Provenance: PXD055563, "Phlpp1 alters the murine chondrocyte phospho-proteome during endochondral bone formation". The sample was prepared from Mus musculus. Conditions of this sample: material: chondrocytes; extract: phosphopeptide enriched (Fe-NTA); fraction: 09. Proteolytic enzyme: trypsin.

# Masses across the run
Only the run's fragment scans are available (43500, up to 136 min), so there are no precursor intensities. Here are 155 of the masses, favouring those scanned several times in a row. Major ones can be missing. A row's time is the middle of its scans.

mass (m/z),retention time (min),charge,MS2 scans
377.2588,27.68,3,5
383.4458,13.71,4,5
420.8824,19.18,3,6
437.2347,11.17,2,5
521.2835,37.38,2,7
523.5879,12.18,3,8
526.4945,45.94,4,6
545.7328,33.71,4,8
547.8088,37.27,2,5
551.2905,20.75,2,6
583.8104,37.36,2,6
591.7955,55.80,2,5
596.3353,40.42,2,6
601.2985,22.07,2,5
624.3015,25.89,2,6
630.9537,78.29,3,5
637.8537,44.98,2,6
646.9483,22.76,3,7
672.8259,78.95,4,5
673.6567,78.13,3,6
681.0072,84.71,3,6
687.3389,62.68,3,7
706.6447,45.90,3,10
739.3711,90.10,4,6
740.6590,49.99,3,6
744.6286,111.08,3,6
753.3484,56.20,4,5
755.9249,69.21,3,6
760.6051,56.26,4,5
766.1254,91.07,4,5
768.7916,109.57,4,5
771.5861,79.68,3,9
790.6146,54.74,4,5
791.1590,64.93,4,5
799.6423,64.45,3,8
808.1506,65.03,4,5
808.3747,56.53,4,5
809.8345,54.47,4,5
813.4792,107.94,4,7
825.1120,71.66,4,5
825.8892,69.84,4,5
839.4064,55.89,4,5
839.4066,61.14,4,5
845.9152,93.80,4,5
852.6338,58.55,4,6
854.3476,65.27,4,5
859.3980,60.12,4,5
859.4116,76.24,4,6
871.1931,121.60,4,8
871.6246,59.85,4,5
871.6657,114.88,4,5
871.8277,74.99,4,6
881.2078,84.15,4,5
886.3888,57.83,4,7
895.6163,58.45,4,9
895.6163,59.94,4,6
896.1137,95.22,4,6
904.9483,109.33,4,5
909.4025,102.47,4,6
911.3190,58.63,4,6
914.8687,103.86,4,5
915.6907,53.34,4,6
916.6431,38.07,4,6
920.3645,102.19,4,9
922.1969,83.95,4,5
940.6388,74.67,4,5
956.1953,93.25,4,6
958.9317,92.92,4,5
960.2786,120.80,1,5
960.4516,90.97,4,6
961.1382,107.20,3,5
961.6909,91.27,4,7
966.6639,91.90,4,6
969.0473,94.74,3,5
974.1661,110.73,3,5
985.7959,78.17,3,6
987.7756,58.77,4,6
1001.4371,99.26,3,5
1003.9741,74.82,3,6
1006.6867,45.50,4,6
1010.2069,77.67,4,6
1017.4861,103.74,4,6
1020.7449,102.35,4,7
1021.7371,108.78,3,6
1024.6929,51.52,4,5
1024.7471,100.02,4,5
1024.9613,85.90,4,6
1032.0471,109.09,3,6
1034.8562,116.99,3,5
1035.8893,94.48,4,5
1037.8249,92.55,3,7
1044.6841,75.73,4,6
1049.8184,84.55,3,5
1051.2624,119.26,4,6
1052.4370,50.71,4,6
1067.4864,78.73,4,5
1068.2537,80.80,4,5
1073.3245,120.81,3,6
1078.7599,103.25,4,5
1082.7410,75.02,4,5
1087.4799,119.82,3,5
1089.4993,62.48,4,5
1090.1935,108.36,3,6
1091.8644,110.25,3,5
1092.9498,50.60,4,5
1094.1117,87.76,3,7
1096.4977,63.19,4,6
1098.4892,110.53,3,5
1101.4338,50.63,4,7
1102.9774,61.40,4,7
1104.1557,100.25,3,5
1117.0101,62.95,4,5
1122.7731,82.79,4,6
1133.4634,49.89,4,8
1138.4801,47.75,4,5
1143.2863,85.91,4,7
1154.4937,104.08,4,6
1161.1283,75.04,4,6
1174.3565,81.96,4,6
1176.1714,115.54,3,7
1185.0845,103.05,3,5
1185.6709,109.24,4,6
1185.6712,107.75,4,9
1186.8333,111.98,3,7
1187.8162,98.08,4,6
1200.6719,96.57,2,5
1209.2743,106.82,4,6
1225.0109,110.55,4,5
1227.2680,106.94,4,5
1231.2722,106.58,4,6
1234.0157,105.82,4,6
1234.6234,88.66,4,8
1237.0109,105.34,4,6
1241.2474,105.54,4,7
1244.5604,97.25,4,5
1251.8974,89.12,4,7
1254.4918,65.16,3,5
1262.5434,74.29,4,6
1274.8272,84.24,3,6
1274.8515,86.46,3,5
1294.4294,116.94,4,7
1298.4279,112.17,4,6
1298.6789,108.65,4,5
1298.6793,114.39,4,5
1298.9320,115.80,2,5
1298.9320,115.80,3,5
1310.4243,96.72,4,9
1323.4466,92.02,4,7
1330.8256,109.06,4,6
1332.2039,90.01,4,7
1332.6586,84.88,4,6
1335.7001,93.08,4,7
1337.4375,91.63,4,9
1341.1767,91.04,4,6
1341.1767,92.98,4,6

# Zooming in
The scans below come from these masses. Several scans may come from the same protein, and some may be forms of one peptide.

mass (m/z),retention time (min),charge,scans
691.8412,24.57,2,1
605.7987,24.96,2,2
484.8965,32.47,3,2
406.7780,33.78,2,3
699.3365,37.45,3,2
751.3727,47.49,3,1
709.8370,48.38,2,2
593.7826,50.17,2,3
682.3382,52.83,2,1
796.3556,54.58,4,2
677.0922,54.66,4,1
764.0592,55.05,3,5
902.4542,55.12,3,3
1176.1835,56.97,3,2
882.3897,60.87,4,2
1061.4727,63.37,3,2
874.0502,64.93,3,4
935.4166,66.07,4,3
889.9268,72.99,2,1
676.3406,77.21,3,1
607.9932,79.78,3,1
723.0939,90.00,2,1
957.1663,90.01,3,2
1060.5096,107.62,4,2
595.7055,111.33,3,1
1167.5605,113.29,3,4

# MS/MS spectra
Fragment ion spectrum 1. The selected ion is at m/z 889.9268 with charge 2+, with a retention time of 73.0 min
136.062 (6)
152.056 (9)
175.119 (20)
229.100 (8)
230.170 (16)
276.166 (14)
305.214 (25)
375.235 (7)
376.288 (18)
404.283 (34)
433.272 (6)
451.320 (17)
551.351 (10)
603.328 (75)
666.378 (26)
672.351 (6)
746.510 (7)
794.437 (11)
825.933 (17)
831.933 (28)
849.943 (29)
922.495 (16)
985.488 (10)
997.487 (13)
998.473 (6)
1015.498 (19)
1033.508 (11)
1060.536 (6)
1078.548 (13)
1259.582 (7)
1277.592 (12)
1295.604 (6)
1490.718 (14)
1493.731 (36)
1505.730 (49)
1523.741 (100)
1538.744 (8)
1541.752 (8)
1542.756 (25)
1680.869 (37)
First choice: [TMTpro]-VFDQQSS[Phospho]PMVTR
Confidence: 0.98
Other contenders: n/a
Source protein: Phosphatidylinositol 3,4,5-trisphosphate 5-phosphatase 2 (Inppl1, Q6P549)
Peaks accounted for:
mz,ion
603.33,y5
404.28,b1
666.38,b3
305.21,whole tag
175.12,y1
1015.50,y9-H3PO4
376.29,a1
922.50,b5
276.17,y2
1078.55,b7-H3PO4
1277.59,y11-H3PO4
794.44,b4
551.35,b2
375.24,y3
672.35,y6-H3PO4

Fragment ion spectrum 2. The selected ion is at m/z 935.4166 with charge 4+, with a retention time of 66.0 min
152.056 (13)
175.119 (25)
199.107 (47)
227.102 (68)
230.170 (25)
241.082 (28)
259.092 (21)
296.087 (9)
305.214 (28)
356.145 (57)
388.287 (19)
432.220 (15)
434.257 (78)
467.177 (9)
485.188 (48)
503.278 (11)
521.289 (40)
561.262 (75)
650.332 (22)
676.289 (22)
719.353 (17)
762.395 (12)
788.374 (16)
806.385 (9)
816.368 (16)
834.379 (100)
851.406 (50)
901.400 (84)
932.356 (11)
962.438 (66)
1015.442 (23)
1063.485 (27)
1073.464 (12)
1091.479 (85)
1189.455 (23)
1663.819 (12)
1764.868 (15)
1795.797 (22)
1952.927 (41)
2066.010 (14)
First choice: [TMTpro]-ESES[Phospho]DQEPEEEIGMTSEK[TMTpro]NPQDEQER
Confidence: 0.99
Other contenders: n/a
Source protein: a variant or close relative of Ankyrin-2 (Ank2, Q8C8R3)
Peaks accounted for:
mz,ion
834.38,b5-H3PO4
1091.48,b7-H3PO4
901.40,y7
434.26,b1
561.26,y4
227.10,int(EP)
962.44,b6-H3PO4
356.15,int(EPE)
485.19,int(EPEE)
199.11,int(EP-CO)
1952.93,y14
521.29,b2
305.21,whole tag
241.08,int(EE-H2O)
175.12,y1
1015.44,y8
1189.46,b7
650.33,b3
676.29,y5
259.09,int(EE)
719.35,b4-H3PO4
1764.87,y12
432.22,y3
2066.01,y15
1073.46,y24 3+
1663.82,y11
503.28,b2-H2O
932.36,b5

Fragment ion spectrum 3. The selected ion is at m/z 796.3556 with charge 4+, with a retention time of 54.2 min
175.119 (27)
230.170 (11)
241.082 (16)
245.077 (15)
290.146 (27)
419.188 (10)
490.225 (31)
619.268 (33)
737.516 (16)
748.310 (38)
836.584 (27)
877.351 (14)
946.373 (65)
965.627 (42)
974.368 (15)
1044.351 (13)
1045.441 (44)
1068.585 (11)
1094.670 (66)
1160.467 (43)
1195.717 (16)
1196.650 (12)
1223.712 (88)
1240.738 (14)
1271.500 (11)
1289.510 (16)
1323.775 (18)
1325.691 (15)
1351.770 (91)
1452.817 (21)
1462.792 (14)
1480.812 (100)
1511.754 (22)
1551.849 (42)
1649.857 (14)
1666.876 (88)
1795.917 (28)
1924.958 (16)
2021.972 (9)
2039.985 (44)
First choice: [TMTpro]-K[TMTpro]VEEEQEADEEDVS[Phospho]EEEAEDR
Confidence: 0.99
Other contenders: n/a
Source protein: Thioredoxin-related transmembrane protein 1 (Tmx1, Q8VBT0)
Peaks accounted for:
mz,ion
1480.81,b7
1351.77,b6
1666.88,b9
1223.71,b5
1094.67,b4
946.37,y8-H3PO4
1045.44,y9-H3PO4
2039.99,b12
1160.47,y10-H3PO4
1551.85,b8
965.63,b3
748.31,y6
619.27,y5
490.23,y4
1795.92,b10
175.12,y1
290.15,y2
836.58,b2
1452.82,a7
1323.78,a6
737.52,b1
1924.96,b11
1289.51,y11-H3PO4
1195.72,a5
245.08,int(DE)
1649.86,b9-NH3
877.35,y7
1462.79,b7-H2O
1044.35,y8
419.19,y3
2021.97,b12-H2O

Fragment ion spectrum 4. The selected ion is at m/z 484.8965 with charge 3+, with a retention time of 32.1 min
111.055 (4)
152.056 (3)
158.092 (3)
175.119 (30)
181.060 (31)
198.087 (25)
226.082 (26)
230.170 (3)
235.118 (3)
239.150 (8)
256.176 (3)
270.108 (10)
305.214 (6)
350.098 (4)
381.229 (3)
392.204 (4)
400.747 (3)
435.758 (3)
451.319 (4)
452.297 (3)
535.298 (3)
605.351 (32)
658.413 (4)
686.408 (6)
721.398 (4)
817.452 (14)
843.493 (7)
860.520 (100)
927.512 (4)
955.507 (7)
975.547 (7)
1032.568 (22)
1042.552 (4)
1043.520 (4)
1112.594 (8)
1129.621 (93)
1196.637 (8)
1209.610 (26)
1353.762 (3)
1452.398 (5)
First choice: [Acetyl]-S[Phospho]NPGDVRPVPHR
Confidence: 0.99
Other contenders: n/a
Source protein: Cyclin-dependent kinase inhibitor 1 (Cdkn1a, P39689)
Peaks accounted for:
mz,ion
860.52,y7
1129.62,y10
605.35,y5
175.12,y1
226.08,b2-H3PO4
1032.57,y9
270.11,int(PGD)
1112.59,y10-NH3
975.55,y8
843.49,y7-NH3
1043.52,b10-H3PO4
392.20,y3-NH3
256.18,int(VR)
235.12,int(PH)
158.09,y1-NH3
452.30,int(VRPV)
381.23,y6 2+

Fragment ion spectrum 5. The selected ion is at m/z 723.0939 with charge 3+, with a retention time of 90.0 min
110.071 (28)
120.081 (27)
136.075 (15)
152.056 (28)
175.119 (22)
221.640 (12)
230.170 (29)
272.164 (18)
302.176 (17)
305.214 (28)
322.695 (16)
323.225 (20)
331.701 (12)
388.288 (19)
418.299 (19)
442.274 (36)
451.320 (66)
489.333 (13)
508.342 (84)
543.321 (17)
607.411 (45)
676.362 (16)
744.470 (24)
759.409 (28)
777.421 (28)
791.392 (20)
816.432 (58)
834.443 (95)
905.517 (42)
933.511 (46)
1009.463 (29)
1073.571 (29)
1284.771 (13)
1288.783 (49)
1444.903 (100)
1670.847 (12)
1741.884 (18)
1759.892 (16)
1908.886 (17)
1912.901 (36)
First choice: [TMTpro]-SIC[Carbamidomethyl]LLGSLQFHRK[TMTpro]
Confidence: 0.85
Other contenders: n/a
Source protein: Regulator of G-protein signaling 7-binding protein (Rgs7bp, Q8BQP9)
Peaks accounted for:
mz,ion
451.32,y1
607.41,y2
110.07,H immonium
305.21,whole tag
120.08,F immonium
744.47,y3

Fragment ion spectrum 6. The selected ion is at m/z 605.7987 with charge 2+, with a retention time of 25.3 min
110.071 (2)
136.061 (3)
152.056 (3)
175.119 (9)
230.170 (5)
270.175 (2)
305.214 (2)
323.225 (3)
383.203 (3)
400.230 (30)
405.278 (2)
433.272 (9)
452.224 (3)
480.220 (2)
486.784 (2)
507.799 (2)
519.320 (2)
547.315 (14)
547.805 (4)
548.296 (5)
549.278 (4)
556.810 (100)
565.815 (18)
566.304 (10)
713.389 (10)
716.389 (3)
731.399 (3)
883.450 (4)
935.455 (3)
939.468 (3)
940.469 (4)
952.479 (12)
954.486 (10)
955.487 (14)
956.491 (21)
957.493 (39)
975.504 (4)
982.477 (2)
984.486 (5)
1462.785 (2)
First choice: [TMTpro]-QNPS[Phospho]PGAR
Confidence: 0.99
Other contenders: n/a
Source protein: Junctophilin-1 (Jph1, Q9ET80)
Peaks accounted for:
mz,ion
556.81,precursor-H3PO4 2+
400.23,y4
547.32,b2
713.39,b4-H3PO4
566.30,y6-H3PO4
433.27,b1
175.12,y1
383.20,y4-NH3
519.32,a2
305.21,whole tag
405.28,a1

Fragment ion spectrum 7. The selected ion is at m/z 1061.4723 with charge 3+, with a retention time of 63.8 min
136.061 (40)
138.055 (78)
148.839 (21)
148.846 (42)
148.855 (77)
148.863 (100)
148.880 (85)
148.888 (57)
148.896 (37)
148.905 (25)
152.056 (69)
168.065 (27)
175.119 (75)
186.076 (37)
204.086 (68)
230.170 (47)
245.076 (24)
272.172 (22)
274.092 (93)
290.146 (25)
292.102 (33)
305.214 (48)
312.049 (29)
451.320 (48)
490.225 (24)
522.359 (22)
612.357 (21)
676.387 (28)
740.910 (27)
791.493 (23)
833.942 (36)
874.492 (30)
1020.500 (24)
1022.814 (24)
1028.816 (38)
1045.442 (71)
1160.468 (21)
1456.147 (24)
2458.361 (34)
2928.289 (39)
The same neutral mass as scan 3, at another charge, but 10 min later. Shared peaks include scan 3's y1, y2 and y4.
First choice: [TMTpro]-K[TMTpro]VEEEQEADEEDVS[Phospho]EEEAEDR
Confidence: 0.90
Other contenders: n/a
Source protein: Thioredoxin-related transmembrane protein 1 (Tmx1, Q8VBT0)
Peaks accounted for:
mz,ion
175.12,y1
1045.44,y9-H3PO4
305.21,whole tag
1028.82,precursor-H3PO4 3+
833.94,b9 2+
676.39,b6 2+
740.91,b7 2+
290.15,y2
490.23,y4
1020.50,b12 2+
1160.47,y10-H3PO4
612.36,b5 2+

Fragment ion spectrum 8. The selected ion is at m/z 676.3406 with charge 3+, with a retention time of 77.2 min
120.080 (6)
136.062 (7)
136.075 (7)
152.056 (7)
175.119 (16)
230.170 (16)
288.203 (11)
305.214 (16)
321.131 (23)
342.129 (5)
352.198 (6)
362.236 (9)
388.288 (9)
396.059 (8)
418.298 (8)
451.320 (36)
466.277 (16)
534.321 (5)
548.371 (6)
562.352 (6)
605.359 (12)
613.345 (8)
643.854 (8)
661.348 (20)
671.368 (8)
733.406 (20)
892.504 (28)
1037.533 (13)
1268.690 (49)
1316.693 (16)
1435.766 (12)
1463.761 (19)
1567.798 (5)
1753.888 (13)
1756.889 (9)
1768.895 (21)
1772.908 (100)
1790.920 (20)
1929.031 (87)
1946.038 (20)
First choice: [TMTpro]-GPSDYGRPLS[Phospho]FPPPR
Confidence: 0.90
Other contenders: n/a
Source protein: Phosphatidylinositol 3,4,5-trisphosphate 5-phosphatase 2 (Inppl1, Q6P549)
Peaks accounted for:
mz,ion
1268.69,y11-H3PO4
892.50,y8-H3PO4
661.35,b4
1463.76,b11-H3PO4
305.21,whole tag
1316.69,b10-H3PO4
175.12,y1
466.28,y4
1037.53,b7
362.24,b1
613.35,y5
136.08,Y immonium
120.08,F immonium
352.20,y3-NH3
1567.80,y14-H3PO4

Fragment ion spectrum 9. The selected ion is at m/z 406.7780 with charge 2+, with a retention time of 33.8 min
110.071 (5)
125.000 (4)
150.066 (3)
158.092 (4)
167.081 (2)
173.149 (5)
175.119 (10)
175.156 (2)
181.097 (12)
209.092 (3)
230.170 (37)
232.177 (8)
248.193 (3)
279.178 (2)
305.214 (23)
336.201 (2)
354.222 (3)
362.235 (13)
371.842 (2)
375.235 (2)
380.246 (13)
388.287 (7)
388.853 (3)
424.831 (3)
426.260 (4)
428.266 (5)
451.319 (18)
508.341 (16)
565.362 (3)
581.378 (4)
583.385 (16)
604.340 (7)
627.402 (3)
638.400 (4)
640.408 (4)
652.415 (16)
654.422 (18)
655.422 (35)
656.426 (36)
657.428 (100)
First choice: not identified

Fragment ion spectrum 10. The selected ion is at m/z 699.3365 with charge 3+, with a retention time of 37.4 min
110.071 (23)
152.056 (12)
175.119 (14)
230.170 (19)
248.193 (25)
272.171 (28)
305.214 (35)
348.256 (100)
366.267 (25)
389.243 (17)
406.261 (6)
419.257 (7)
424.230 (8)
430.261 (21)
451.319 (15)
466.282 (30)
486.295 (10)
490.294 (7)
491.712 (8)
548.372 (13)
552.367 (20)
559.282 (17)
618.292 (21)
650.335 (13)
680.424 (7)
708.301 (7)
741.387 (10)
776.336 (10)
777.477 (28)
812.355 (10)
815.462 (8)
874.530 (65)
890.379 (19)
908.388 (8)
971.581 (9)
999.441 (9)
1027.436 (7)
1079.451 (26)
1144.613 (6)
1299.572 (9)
First choice: [TMTpro]-GS[Phospho]DDDNHPPPQTK[TMTpro]
Confidence: 0.99
Other contenders: n/a
Source protein: VCP nuclear cofactor family member 1 (Vcf1, A2A6P4)
Peaks accounted for:
mz,ion
874.53,y5
305.21,whole tag
777.48,y4
110.07,H immonium
552.37,y2
890.38,b6-H3PO4
389.24,y4 2+
451.32,y1
776.34,b5-H3PO4
486.30,y6 2+
971.58,y6
680.42,y3
1027.44,b7-H3PO4

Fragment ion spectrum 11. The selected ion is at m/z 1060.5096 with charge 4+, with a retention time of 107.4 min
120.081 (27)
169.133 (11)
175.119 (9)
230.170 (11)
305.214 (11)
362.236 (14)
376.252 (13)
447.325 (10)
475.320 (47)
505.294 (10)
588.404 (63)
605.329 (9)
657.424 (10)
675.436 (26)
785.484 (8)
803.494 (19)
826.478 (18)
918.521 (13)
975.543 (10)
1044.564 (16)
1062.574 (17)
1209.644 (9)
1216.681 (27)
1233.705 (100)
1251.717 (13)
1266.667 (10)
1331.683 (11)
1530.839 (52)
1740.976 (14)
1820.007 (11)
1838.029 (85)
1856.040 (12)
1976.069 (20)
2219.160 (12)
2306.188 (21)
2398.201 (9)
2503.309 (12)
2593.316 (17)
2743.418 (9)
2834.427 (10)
First choice: [TMTpro]-GLLSQN[Deamidated]GS[Phospho]FGPS[Phospho]PVSGGEC[Carbamidomethyl]SPPLPAEPPGRPLSATLSR
Confidence: 0.40
Other contenders: [TMTpro]-GLLSQNGSFGPS[Phospho]PVSGGEC[Carbamidomethyl]SPPLPAEPPGRPLSATLS[Phospho]R picked at isotope +1 (prob. 0.10); [TMTpro]-GLLSQNGSFGPSPVSGGEC[Carbamidomethyl]S[Phospho]PPLPAEPPGRPLSATLS[Phospho]R picked at isotope +1 (prob. 0.10); [TMTpro]-GLLSQNGSFGPS[Phospho]PVSGGEC[Carbamidomethyl]SPPLPAEPPGRPLS[Phospho]ATLSR picked at isotope +1 (prob. 0.05)
Source protein: Transport and Golgi organization protein 1 homolog (Mia3, Q8BI84), if the peptide is right
Peaks accounted for, assuming the first:
mz,ion
1233.71,y12-H2O
1838.03,y18-H2O
588.40,b3
1530.84,y15-H2O
475.32,b2
120.08,F immonium
675.44,b4
803.49,b5
826.48,y8-H2O
1044.56,b8-H3PO4
1740.98,y17-H2O
362.24,b1
1251.72,y12
918.52,b6
1856.04,y18
305.21,whole tag
975.54,b7
447.33,a2
657.42,b4-H2O
605.33,int(PPLPAE)
175.12,y1
785.48,b5-H2O

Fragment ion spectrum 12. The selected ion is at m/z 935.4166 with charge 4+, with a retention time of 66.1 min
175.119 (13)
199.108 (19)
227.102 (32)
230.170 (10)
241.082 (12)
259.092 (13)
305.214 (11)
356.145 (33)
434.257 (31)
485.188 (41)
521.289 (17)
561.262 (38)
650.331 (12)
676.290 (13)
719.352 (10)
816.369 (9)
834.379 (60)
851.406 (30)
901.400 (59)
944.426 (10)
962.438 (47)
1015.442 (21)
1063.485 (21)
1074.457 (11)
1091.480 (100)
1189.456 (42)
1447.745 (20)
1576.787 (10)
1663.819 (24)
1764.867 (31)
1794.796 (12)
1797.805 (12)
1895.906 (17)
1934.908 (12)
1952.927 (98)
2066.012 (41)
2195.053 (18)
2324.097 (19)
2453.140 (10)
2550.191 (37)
Same precursor as scan 2 and at about the same time. The peaks in common include scan 2's y4, y5, y7, y8, y11, y12, y14 and y15.
First choice: [TMTpro]-ESES[Phospho]DQEPEEEIGMTSEK[TMTpro]NPQDEQER
Confidence: 0.99
Other contenders: n/a
Source protein: a variant or close relative of Ankyrin-2 (Ank2, Q8C8R3)
Peaks accounted for:
mz,ion
1091.48,b7-H3PO4
1952.93,y14
834.38,b5-H3PO4
901.40,y7
962.44,b6-H3PO4
1189.46,b7
2066.01,y15
485.19,int(EPEE)
561.26,y4
2550.19,y19
356.15,int(EPE)
227.10,int(EP)
1764.87,y12
434.26,b1
1663.82,y11
1015.44,y8
1447.75,y9
199.11,int(EP-CO)
2324.10,y17
2195.05,y16
521.29,b2
1895.91,y13
175.12,y1
259.09,int(EE)
676.29,y5
650.33,b3
1934.91,y14-H2O
241.08,int(EE-H2O)
305.21,whole tag
2453.14,y18
719.35,b4-H3PO4
1576.79,y10

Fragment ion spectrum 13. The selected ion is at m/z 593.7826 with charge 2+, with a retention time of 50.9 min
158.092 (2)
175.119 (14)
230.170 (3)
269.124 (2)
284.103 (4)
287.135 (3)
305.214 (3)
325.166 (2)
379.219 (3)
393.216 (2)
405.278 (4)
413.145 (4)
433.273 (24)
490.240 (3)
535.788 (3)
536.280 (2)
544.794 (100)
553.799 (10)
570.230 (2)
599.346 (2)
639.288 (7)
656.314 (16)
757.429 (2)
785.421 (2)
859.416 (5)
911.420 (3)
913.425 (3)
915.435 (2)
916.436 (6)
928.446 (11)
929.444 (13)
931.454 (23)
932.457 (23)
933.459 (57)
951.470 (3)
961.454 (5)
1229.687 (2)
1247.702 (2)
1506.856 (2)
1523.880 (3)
First choice: unknown

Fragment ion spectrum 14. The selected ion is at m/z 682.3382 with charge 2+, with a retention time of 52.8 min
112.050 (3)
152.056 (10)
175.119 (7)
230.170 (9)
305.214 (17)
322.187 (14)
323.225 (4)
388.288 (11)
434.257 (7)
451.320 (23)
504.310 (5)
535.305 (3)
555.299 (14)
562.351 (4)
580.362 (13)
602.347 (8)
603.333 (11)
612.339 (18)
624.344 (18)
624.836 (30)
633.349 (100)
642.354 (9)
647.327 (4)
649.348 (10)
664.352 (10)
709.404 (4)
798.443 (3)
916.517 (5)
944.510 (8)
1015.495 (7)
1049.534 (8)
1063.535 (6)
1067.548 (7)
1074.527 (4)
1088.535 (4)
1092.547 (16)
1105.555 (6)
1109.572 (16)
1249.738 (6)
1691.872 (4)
First choice: unassigned

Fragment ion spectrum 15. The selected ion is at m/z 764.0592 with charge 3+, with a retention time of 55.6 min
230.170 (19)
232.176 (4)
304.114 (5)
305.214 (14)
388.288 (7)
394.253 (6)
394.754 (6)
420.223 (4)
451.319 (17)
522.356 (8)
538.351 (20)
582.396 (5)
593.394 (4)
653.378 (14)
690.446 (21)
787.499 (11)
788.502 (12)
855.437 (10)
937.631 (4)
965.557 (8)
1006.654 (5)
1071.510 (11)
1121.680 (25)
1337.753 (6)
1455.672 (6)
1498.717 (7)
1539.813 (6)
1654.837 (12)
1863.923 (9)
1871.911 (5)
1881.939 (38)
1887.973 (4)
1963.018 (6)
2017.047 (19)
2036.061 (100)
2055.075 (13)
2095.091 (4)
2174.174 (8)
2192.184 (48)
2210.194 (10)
First choice: [TMTpro]-K[TMTpro]SLS[Phospho]DSESDDSK[TMTpro]
Confidence: 0.90
Other contenders: n/a
Source protein: Chromobox protein homolog 3 (Cbx3, P23198)
Peaks accounted for:
mz,ion
1121.68,b5-H3PO4
538.35,y2
451.32,y1
305.21,whole tag
653.38,y3
1654.84,b10-H3PO4
1071.51,y7
855.44,y5
1455.67,y11-H3PO4
1539.81,b9-H3PO4
1337.75,b7-H3PO4
304.11,int(SES)
1006.65,b4-H3PO4
937.63,b3

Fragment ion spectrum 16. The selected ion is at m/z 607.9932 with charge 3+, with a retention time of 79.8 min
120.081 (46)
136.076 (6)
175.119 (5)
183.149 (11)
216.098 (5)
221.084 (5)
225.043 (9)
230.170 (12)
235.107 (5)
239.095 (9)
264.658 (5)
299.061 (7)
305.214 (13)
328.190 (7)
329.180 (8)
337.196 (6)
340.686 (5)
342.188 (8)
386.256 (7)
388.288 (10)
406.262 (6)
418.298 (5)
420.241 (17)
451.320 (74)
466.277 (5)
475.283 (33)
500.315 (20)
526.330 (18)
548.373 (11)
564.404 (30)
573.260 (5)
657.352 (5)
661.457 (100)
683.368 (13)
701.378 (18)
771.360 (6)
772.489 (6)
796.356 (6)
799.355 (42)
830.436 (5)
First choice: [TMTpro]-TS[Phospho]PEFSQPLK[TMTpro]
Confidence: 0.99
Other contenders: n/a
Source protein: Thioredoxin-related transmembrane protein 1 (Tmx1, Q8VBT0)
Peaks accounted for:
mz,ion
661.46,y3
451.32,y1
120.08,F immonium
799.36,b4
475.28,b2-H3PO4
564.40,y2
701.38,b4-H3PO4
305.21,whole tag
406.26,b1
772.49,y4-NH3
771.36,a4
573.26,b2
235.11,int(FS)
216.10,int(SQ)

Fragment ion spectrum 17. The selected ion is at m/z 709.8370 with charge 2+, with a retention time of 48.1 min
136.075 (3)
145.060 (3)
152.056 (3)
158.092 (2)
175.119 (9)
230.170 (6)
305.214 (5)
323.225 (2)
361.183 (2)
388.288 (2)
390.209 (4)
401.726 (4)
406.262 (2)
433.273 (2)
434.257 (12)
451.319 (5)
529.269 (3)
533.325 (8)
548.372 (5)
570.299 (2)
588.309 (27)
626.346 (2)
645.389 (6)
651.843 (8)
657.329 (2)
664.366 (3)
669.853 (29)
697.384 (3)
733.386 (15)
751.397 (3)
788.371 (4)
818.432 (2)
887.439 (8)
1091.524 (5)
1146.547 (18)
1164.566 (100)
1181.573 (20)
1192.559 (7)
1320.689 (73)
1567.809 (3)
First choice: [TMTpro]-EVMS[Phospho]PTGSAR
Confidence: 0.95
Other contenders: n/a
Source protein: RNA-binding protein Musashi homolog 1 (Msi1, Q61474)
Peaks accounted for:
mz,ion
588.31,y6
733.39,b4-H3PO4
434.26,b1
175.12,y1
533.33,b2
887.44,y9-H3PO4
305.21,whole tag
390.21,y4
788.37,y8-H3PO4
664.37,b3
570.30,y6-H2O
158.09,y1-NH3
406.26,a1
657.33,y7-H3PO4

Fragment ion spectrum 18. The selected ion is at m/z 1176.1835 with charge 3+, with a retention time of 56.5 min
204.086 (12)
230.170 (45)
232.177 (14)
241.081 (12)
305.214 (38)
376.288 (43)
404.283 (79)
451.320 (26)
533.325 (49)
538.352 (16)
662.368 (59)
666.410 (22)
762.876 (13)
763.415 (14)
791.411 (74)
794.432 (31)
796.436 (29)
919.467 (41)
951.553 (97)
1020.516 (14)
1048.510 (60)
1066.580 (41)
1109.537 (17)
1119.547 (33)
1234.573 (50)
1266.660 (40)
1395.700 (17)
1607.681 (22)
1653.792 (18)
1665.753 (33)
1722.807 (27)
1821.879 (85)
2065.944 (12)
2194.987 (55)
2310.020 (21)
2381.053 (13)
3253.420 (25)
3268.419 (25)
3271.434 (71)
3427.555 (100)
First choice: [TMTpro]-VEEEQEADEEDVS[Phospho]EEEAEDREGASK[TMTpro]
Confidence: 0.99
Other contenders: n/a
Source protein: Thioredoxin-related transmembrane protein 1 (Tmx1, Q8VBT0)
Peaks accounted for:
mz,ion
951.55,y6
1821.88,y14-H3PO4
404.28,b1
791.41,b4
1048.51,b6
662.37,b3
2194.99,y17-H3PO4
1234.57,b8
533.33,b2
376.29,a1
1066.58,y7
919.47,b5
1266.66,y9
305.21,whole tag
1119.55,b7
1722.81,y13-H3PO4
451.32,y1
1607.68,b11
666.41,y4
2310.02,y18-H3PO4
1653.79,y12
1395.70,y10
538.35,y2
1020.52,a6
763.42,a4
2381.05,y19-H3PO4
762.88,y11 2+
2065.94,y16-H3PO4

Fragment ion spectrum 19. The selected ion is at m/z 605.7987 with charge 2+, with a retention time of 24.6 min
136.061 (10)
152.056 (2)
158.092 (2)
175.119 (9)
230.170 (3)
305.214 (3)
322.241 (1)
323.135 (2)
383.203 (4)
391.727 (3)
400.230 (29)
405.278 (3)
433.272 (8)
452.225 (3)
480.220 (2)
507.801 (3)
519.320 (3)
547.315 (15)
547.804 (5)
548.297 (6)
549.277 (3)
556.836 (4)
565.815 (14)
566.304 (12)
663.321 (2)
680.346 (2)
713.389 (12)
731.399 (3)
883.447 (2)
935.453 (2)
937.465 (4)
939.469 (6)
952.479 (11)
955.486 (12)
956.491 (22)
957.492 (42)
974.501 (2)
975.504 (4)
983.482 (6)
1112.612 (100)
Same precursor as scan 6. The peaks in common include that scan's b1, b2, y1 and y4.
First choice: [TMTpro]-QNPS[Phospho]PGAR
Confidence: 0.99
Other contenders: n/a
Source protein: Junctophilin-1 (Jph1, Q9ET80)
Peaks accounted for:
mz,ion
400.23,y4
547.32,b2
713.39,b4-H3PO4
566.30,y6-H3PO4
175.12,y1
433.27,b1
383.20,y4-NH3
305.21,whole tag
519.32,a2
405.28,a1
680.35,y7-H3PO4
158.09,y1-NH3

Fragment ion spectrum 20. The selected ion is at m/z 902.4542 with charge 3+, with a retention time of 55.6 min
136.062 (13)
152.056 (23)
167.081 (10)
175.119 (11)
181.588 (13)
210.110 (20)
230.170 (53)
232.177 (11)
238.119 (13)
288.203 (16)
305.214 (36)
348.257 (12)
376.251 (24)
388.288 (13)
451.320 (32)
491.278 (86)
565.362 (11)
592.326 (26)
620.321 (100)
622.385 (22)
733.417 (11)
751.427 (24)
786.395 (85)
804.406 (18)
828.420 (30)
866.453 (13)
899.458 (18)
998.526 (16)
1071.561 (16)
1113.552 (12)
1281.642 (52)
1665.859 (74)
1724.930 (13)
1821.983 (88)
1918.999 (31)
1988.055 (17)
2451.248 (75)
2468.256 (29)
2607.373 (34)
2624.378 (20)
First choice: [TMTpro]-ADEPS[Phospho]PPAEEK[TMTpro]DEGGGK[TMTpro]
Confidence: 0.99
Other contenders: n/a
Source protein: General transcription factor 3C polypeptide 4 (Gtf3c4, Q8BMQ2)
Peaks accounted for:
mz,ion
620.32,b3
1821.98,y12
491.28,b2
786.40,b5-H3PO4
305.21,whole tag
451.32,y1
592.33,a3
751.43,y5
376.25,b1
622.39,y4
1988.06,y14-H3PO4
866.45,y6
1724.93,y11
348.26,a1
565.36,y3
733.42,y5-H2O

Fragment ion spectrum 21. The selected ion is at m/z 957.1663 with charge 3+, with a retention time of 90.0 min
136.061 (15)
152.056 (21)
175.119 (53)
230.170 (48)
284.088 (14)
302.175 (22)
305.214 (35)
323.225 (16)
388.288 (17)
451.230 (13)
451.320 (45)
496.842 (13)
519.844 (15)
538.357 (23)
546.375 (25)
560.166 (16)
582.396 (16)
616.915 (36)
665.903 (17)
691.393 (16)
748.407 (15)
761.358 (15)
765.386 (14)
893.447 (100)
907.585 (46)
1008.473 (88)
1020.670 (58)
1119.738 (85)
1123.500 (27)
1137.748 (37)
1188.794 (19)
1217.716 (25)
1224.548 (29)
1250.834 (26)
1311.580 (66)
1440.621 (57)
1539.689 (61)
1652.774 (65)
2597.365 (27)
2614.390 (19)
First choice: [TMTpro]-K[TMTpro]TS[Phospho]LVIVESTDDQSQVFER
Confidence: 0.85
Other contenders: [TMTpro]-K[TMTpro]T[Phospho]SLVIVESTDDQSQVFER (prob. 0.15)
Source protein: Ankyrin-2 (Ank2, Q8C8R3)
Peaks accounted for, assuming the first:
mz,ion
893.45,y7
1008.47,y8
1119.74,b5-H3PO4
1311.58,y11
1652.77,y14
1539.69,y13
1020.67,b4-H3PO4
1440.62,y12
175.12,y1
907.59,b3-H3PO4
616.92,b6-H3PO4 2+
305.21,whole tag
1224.55,y10
1123.50,y9
1217.72,b5
665.90,b6 2+
765.39,y6
451.23,y3

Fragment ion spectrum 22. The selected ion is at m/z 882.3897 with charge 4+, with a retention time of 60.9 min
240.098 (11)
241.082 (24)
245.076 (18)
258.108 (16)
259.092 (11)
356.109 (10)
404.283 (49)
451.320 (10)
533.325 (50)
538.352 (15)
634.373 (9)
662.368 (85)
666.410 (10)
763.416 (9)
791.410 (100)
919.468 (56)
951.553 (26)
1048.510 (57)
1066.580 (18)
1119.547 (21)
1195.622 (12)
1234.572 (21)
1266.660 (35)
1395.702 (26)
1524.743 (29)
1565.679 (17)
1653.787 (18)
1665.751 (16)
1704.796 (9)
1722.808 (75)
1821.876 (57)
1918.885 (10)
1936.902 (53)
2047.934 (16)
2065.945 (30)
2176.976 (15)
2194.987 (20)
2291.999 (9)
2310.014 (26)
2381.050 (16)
Same neutral mass as scan 18, at another charge, but 4 min later. Recurring here: scan 18's y1, y2, y4, y6, y7, y9, y10 and y12.
First choice: [TMTpro]-VEEEQEADEEDVS[Phospho]EEEAEDREGASK[TMTpro]
Confidence: 0.99
Other contenders: n/a
Source protein: Thioredoxin-related transmembrane protein 1 (Tmx1, Q8VBT0)
Peaks accounted for:
mz,ion
791.41,b4
662.37,b3
1722.81,y13-H3PO4
1048.51,b6
1821.88,y14-H3PO4
919.47,b5
1936.90,y15-H3PO4
533.33,b2
404.28,b1
1266.66,y9
2065.95,y16-H3PO4
1524.74,y11
1395.70,y10
951.55,y6
2310.01,y18-H3PO4
241.08,int(EE-H2O)
1119.55,b7
1234.57,b8
2194.99,y17-H3PO4
1066.58,y7
1653.79,y12
245.08,int(DE)
258.11,int(EQ)
2381.05,y19-H3PO4
538.35,y2
1195.62,y8
259.09,int(EE)
240.10,int(EQ-H2O)
451.32,y1
666.41,y4
763.42,a4
634.37,a3

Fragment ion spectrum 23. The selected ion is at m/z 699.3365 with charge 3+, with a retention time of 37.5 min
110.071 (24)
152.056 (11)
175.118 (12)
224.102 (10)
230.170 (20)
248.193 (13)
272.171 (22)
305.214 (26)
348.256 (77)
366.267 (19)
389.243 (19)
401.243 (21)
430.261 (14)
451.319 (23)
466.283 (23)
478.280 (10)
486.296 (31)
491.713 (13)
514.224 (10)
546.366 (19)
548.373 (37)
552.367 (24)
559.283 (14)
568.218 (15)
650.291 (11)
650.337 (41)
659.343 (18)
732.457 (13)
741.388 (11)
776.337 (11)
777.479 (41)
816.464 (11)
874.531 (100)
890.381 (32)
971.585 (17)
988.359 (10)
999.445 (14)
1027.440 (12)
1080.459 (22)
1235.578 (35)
Same precursor as scan 10 and at about the same time. Shared peaks include scan 10's y1, y2, y4, y4 2+, y5, y6 and y6 2+.
First choice: [TMTpro]-GS[Phospho]DDDNHPPPQTK[TMTpro]
Confidence: 0.99
Other contenders: n/a
Source protein: VCP nuclear cofactor family member 1 (Vcf1, A2A6P4)
Peaks accounted for:
mz,ion
874.53,y5
777.48,y4
890.38,b6-H3PO4
486.30,y6 2+
305.21,whole tag
552.37,y2
110.07,H immonium
451.32,y1
389.24,y4 2+
971.59,y6
1027.44,b7-H3PO4
776.34,b5-H3PO4
988.36,b6
514.22,b7-H3PO4 2+

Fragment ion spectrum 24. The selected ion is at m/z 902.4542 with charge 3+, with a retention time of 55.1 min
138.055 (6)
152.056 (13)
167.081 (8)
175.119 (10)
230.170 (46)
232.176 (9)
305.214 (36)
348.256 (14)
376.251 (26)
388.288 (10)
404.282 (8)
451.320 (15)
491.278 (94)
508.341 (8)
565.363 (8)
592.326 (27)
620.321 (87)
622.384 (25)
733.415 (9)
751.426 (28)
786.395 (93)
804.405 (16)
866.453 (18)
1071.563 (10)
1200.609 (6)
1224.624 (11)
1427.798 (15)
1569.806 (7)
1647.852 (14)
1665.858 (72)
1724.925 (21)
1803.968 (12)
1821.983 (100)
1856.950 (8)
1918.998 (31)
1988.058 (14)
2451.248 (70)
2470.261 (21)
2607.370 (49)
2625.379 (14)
The same precursor as scan 20 and at about the same time. The peaks in common include that scan's b3, y1, y3, y4, y5, y6, y11 and y12.
First choice: [TMTpro]-ADEPS[Phospho]PPAEEK[TMTpro]DEGGGK[TMTpro]
Confidence: 0.99
Other contenders: n/a
Source protein: General transcription factor 3C polypeptide 4 (Gtf3c4, Q8BMQ2)
Peaks accounted for:
mz,ion
1821.98,y12
491.28,b2
786.40,b5-H3PO4
620.32,b3
305.21,whole tag
751.43,y5
592.33,a3
376.25,b1
622.38,y4
1724.93,y11
866.45,y6
1427.80,y8
451.32,y1
1988.06,y14-H3PO4
348.26,a1
1803.97,y12-H2O
733.42,y5-H2O
1856.95,b12-H3PO4
508.34,y2
565.36,y3

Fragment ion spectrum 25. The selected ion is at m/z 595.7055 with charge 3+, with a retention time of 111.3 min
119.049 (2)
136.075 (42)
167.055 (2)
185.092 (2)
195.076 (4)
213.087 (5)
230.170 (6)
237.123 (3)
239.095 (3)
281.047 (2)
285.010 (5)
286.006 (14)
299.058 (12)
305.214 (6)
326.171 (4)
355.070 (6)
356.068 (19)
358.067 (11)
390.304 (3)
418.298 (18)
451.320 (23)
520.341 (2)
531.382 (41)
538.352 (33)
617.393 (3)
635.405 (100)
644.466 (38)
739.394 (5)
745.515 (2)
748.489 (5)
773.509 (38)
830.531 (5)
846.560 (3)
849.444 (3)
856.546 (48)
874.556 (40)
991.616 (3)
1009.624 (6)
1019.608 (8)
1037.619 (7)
First choice: [TMTpro]-LLLETYLPSK[TMTpro]
Confidence: 0.99
Other contenders: n/a
Source protein: Nucleolar protein 56 (Nop56, Q9D6Z1)
Peaks accounted for:
mz,ion
635.41,y3
856.55,b5-H2O
136.08,Y immonium
531.38,b2
874.56,b5
773.51,b4
644.47,b3
538.35,y2
451.32,y1
418.30,b1
1019.61,b6-H2O
1037.62,b6
305.21,whole tag
1009.62,a6
748.49,y4
846.56,a5
390.30,a1
617.39,y3-H2O
520.34,y2-H2O
745.52,a4
185.09,int(PS)

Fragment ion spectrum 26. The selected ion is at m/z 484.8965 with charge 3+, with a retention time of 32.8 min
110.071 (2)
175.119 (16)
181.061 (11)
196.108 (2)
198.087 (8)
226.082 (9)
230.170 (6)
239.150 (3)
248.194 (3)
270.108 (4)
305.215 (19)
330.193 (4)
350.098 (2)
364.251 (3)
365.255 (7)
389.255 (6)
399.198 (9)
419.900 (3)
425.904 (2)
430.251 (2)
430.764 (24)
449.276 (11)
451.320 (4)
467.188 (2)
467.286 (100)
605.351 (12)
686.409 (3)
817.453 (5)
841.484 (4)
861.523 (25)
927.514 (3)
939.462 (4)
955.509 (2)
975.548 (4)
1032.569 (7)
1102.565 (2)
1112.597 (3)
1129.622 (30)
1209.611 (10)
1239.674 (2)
The same precursor as scan 4. Recurring here: that scan's y1, y5, y8, y9 and y10.
First choice: [Acetyl]-S[Phospho]NPGDVRPVPHR
Confidence: 0.99
Other contenders: n/a
Source protein: Cyclin-dependent kinase inhibitor 1 (Cdkn1a, P39689)
Peaks accounted for:
mz,ion
1129.62,y10
430.76,y7 2+
175.12,y1
605.35,y5
226.08,b2-H3PO4
1032.57,y9
270.11,int(PGD)
975.55,y8
1112.60,y10-NH3
110.07,H immonium

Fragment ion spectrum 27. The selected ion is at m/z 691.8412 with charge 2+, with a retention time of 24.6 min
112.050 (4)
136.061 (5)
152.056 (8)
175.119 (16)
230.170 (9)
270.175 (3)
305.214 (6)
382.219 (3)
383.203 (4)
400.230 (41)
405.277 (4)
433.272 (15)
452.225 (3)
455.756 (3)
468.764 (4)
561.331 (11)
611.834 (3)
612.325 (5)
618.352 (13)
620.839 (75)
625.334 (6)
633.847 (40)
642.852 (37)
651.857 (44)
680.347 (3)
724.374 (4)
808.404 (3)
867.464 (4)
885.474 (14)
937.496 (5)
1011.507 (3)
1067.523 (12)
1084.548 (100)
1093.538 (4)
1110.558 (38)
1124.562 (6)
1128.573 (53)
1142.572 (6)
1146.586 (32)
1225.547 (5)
First choice: [TMTpro]-QQGPTS[Phospho]PQR
Confidence: 0.95
Other contenders: n/a
Source protein: Mitogen-activated protein kinase-binding protein 1 (Mapkbp1, Q6NS57)
Peaks accounted for:
mz,ion
400.23,y3
642.85,precursor-H3PO4 2+
175.12,y1
433.27,b1
885.47,b6-H3PO4
618.35,b3
561.33,b2
305.21,whole tag
724.37,y7-H3PO4
405.28,a1
383.20,y3-NH3
382.22,y3-H2O

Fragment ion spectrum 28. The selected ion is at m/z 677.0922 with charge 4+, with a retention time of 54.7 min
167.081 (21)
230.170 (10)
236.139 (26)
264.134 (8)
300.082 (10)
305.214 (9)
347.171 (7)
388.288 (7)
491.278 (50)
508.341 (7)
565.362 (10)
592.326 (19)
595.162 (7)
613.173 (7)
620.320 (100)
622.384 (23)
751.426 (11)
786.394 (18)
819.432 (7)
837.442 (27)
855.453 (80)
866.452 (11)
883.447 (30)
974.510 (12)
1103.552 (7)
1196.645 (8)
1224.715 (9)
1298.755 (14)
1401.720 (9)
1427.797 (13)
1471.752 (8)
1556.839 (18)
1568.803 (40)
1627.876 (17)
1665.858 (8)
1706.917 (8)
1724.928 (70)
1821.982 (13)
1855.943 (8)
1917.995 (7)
The same neutral mass as scan 20, at another charge. The peaks in common include that scan's b2, b3, y3, y4, y5, y6, y11 and y12.
First choice: [TMTpro]-ADEPS[Phospho]PPAEEK[TMTpro]DEGGGK[TMTpro]
Confidence: 0.99
Other contenders: n/a
Source protein: General transcription factor 3C polypeptide 4 (Gtf3c4, Q8BMQ2)
Peaks accounted for:
mz,ion
620.32,b3
1724.93,y11
491.28,b2
883.45,b6-H3PO4
622.38,y4
592.33,a3
1556.84,y9
786.39,b5-H3PO4
1627.88,y10
1298.76,y7
1821.98,y12
1427.80,y8
974.51,int(PAEEK[TMTpro]D)
751.43,y5
866.45,y6
565.36,y3
305.21,whole tag
1706.92,y11-H2O
508.34,y2

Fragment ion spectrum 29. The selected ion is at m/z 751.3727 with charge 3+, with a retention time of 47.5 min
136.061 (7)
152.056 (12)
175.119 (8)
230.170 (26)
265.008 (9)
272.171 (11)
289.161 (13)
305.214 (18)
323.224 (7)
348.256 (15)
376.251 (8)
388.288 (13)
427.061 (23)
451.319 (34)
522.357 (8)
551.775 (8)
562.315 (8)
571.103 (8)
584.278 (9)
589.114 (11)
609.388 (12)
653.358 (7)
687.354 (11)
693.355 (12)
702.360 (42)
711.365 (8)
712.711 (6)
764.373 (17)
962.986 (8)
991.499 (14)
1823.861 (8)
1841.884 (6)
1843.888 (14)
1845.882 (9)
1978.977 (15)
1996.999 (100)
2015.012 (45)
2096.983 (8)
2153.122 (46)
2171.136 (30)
First choice: [TMTpro]-AEEENRS[Phospho]ENSLSAK[TMTpro]
Confidence: 0.80
Other contenders: [TMTpro]-AEEENRSENS[Phospho]LSAK[TMTpro] (prob. 0.05)
Source protein: GRB10 interacting GYF protein 2 (Gigyf2, G3UYR9)
Peaks accounted for, assuming the first:
mz,ion
451.32,y1
305.21,whole tag
348.26,a1
609.39,y3
376.25,b1
551.78,b7-H3PO4 2+
522.36,y2

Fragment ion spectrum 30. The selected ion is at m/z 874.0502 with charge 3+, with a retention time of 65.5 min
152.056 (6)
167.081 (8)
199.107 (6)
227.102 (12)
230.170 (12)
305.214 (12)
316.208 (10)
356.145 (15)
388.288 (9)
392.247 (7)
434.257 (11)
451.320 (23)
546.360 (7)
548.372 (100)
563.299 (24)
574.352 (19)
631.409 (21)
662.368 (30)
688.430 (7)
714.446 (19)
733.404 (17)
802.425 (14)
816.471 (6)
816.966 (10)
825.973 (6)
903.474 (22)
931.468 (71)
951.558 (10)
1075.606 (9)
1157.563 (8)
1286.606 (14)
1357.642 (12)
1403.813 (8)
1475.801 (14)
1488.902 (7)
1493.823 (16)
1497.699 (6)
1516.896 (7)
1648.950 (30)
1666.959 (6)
First choice: [TMTpro]-EEVAS[Phospho]EPEEAAS[Phospho]PTT[Phospho]PK[TMTpro]
Confidence: 0.90
Other contenders: [TMTpro]-EEVAS[Phospho]EPEEAASPT[Phospho]T[Phospho]PK[TMTpro] (prob. 0.10)
Source protein: Nucleolar protein 56 (Nop56, Q9D6Z1)
Peaks accounted for, assuming the first:
mz,ion
548.37,y2
931.47,b6-H3PO4
662.37,b3
563.30,b2
451.32,y1
631.41,y3-H3PO4
733.40,b4
356.15,int(EPE)
1286.61,b9-H3PO4
802.43,b5-H3PO4
227.10,int(EP)
1357.64,b10-H3PO4
305.21,whole tag
434.26,b1
316.21,y3-H3PO4 2+
1157.56,b8-H3PO4
199.11,int(PT)

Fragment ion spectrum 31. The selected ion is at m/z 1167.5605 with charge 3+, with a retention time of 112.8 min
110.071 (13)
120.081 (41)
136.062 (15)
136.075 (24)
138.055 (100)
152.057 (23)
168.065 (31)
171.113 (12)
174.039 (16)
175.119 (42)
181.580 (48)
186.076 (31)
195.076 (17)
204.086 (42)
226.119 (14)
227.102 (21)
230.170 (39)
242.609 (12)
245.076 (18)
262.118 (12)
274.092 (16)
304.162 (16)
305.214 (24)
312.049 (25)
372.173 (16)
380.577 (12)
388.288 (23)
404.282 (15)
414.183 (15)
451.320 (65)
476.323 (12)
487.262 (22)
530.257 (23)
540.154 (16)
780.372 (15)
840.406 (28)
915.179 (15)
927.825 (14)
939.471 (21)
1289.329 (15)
First choice: no confident match

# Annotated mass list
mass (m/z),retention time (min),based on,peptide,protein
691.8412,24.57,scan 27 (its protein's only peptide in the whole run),[TMTpro]-QQGPTS[Phospho]PQR,Mapkbp1 (rests on one peptide)
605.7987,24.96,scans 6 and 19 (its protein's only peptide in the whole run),[TMTpro]-QNPS[Phospho]PGAR,Jph1 (rests on one peptide)
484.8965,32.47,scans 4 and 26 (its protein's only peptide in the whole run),[Acetyl]-S[Phospho]NPGDVRPVPHR,Cdkn1a (rests on one peptide)
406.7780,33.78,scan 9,unassigned,-
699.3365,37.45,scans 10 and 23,[TMTpro]-GS[Phospho]DDDNHPPPQTK[TMTpro],Vcf1
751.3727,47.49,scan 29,[TMTpro]-AEEENRS[Phospho]ENSLSAK[TMTpro] (site uncertain),Gigyf2
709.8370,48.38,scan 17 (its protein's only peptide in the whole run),[TMTpro]-EVMS[Phospho]PTGSAR,Msi1 (rests on one peptide)
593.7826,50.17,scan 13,unassigned,-
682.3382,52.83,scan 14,unassigned,-
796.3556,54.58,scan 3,[TMTpro]-K[TMTpro]VEEEQEADEEDVS[Phospho]EEEAEDR,Tmx1
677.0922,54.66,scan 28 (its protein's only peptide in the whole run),[TMTpro]-ADEPS[Phospho]PPAEEK[TMTpro]DEGGGK[TMTpro],Gtf3c4 (rests on one peptide)
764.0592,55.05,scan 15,[TMTpro]-K[TMTpro]SLS[Phospho]DSESDDSK[TMTpro],Cbx3
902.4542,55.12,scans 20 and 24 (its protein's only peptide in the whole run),[TMTpro]-ADEPS[Phospho]PPAEEK[TMTpro]DEGGGK[TMTpro],Gtf3c4 (rests on one peptide)
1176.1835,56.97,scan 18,[TMTpro]-VEEEQEADEEDVS[Phospho]EEEAEDREGASK[TMTpro],Tmx1
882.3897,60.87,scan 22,[TMTpro]-VEEEQEADEEDVS[Phospho]EEEAEDREGASK[TMTpro],Tmx1
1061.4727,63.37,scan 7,[TMTpro]-K[TMTpro]VEEEQEADEEDVS[Phospho]EEEAEDR,Tmx1
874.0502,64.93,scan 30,[TMTpro]-EEVAS[Phospho]EPEEAAS[Phospho]PTT[Phospho]PK[TMTpro] (site uncertain),Nop56
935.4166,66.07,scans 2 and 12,[TMTpro]-ESES[Phospho]DQEPEEEIGMTSEK[TMTpro]NPQDEQER,a variant or close relative of Ank2
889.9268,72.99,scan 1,[TMTpro]-VFDQQSS[Phospho]PMVTR,Inppl1
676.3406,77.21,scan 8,[TMTpro]-GPSDYGRPLS[Phospho]FPPPR,Inppl1
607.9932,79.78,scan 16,[TMTpro]-TS[Phospho]PEFSQPLK[TMTpro],Tmx1
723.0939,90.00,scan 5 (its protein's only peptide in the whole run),[TMTpro]-SIC[Carbamidomethyl]LLGSLQFHRK[TMTpro],Rgs7bp (rests on one peptide)
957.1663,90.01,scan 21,[TMTpro]-K[TMTpro]TS[Phospho]LVIVESTDDQSQVFER (site uncertain),Ank2
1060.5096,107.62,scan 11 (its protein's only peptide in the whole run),[TMTpro]-GLLSQN[Deamidated]GS[Phospho]FGPS[Phospho]PVSGGEC[Carbamidomethyl]SPPLPAEPPGRPLSATLSR (only a guess),"Mia3, if the peptide is right (rests on one peptide)"
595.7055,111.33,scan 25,[TMTpro]-LLLETYLPSK[TMTpro],Nop56
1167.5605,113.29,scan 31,unassigned,-

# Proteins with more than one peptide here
- Scans 1 and 8: 2 peptides of Phosphatidylinositol 3,4,5-trisphosphate 5-phosphatase 2 (Inppl1, Q6P549). These scans cover residues 235-246 and 1157-1171 of its 1257 residues.
- Scans 2, 12 and 21: 2 peptides of Ankyrin-2 (Ank2, Q8C8R3) or of its close relatives.
- Scans 3, 7, 16, 18 and 22: 3 peptides of Thioredoxin-related transmembrane protein 1 (Tmx1, Q8VBT0). These scans cover residues 222-257 of its 278 residues.
- Scans 25 and 30: 2 peptides of Nucleolar protein 56 (Nop56, Q9D6Z1). These scans cover residues 78-87 and 532-548 of its 580 residues.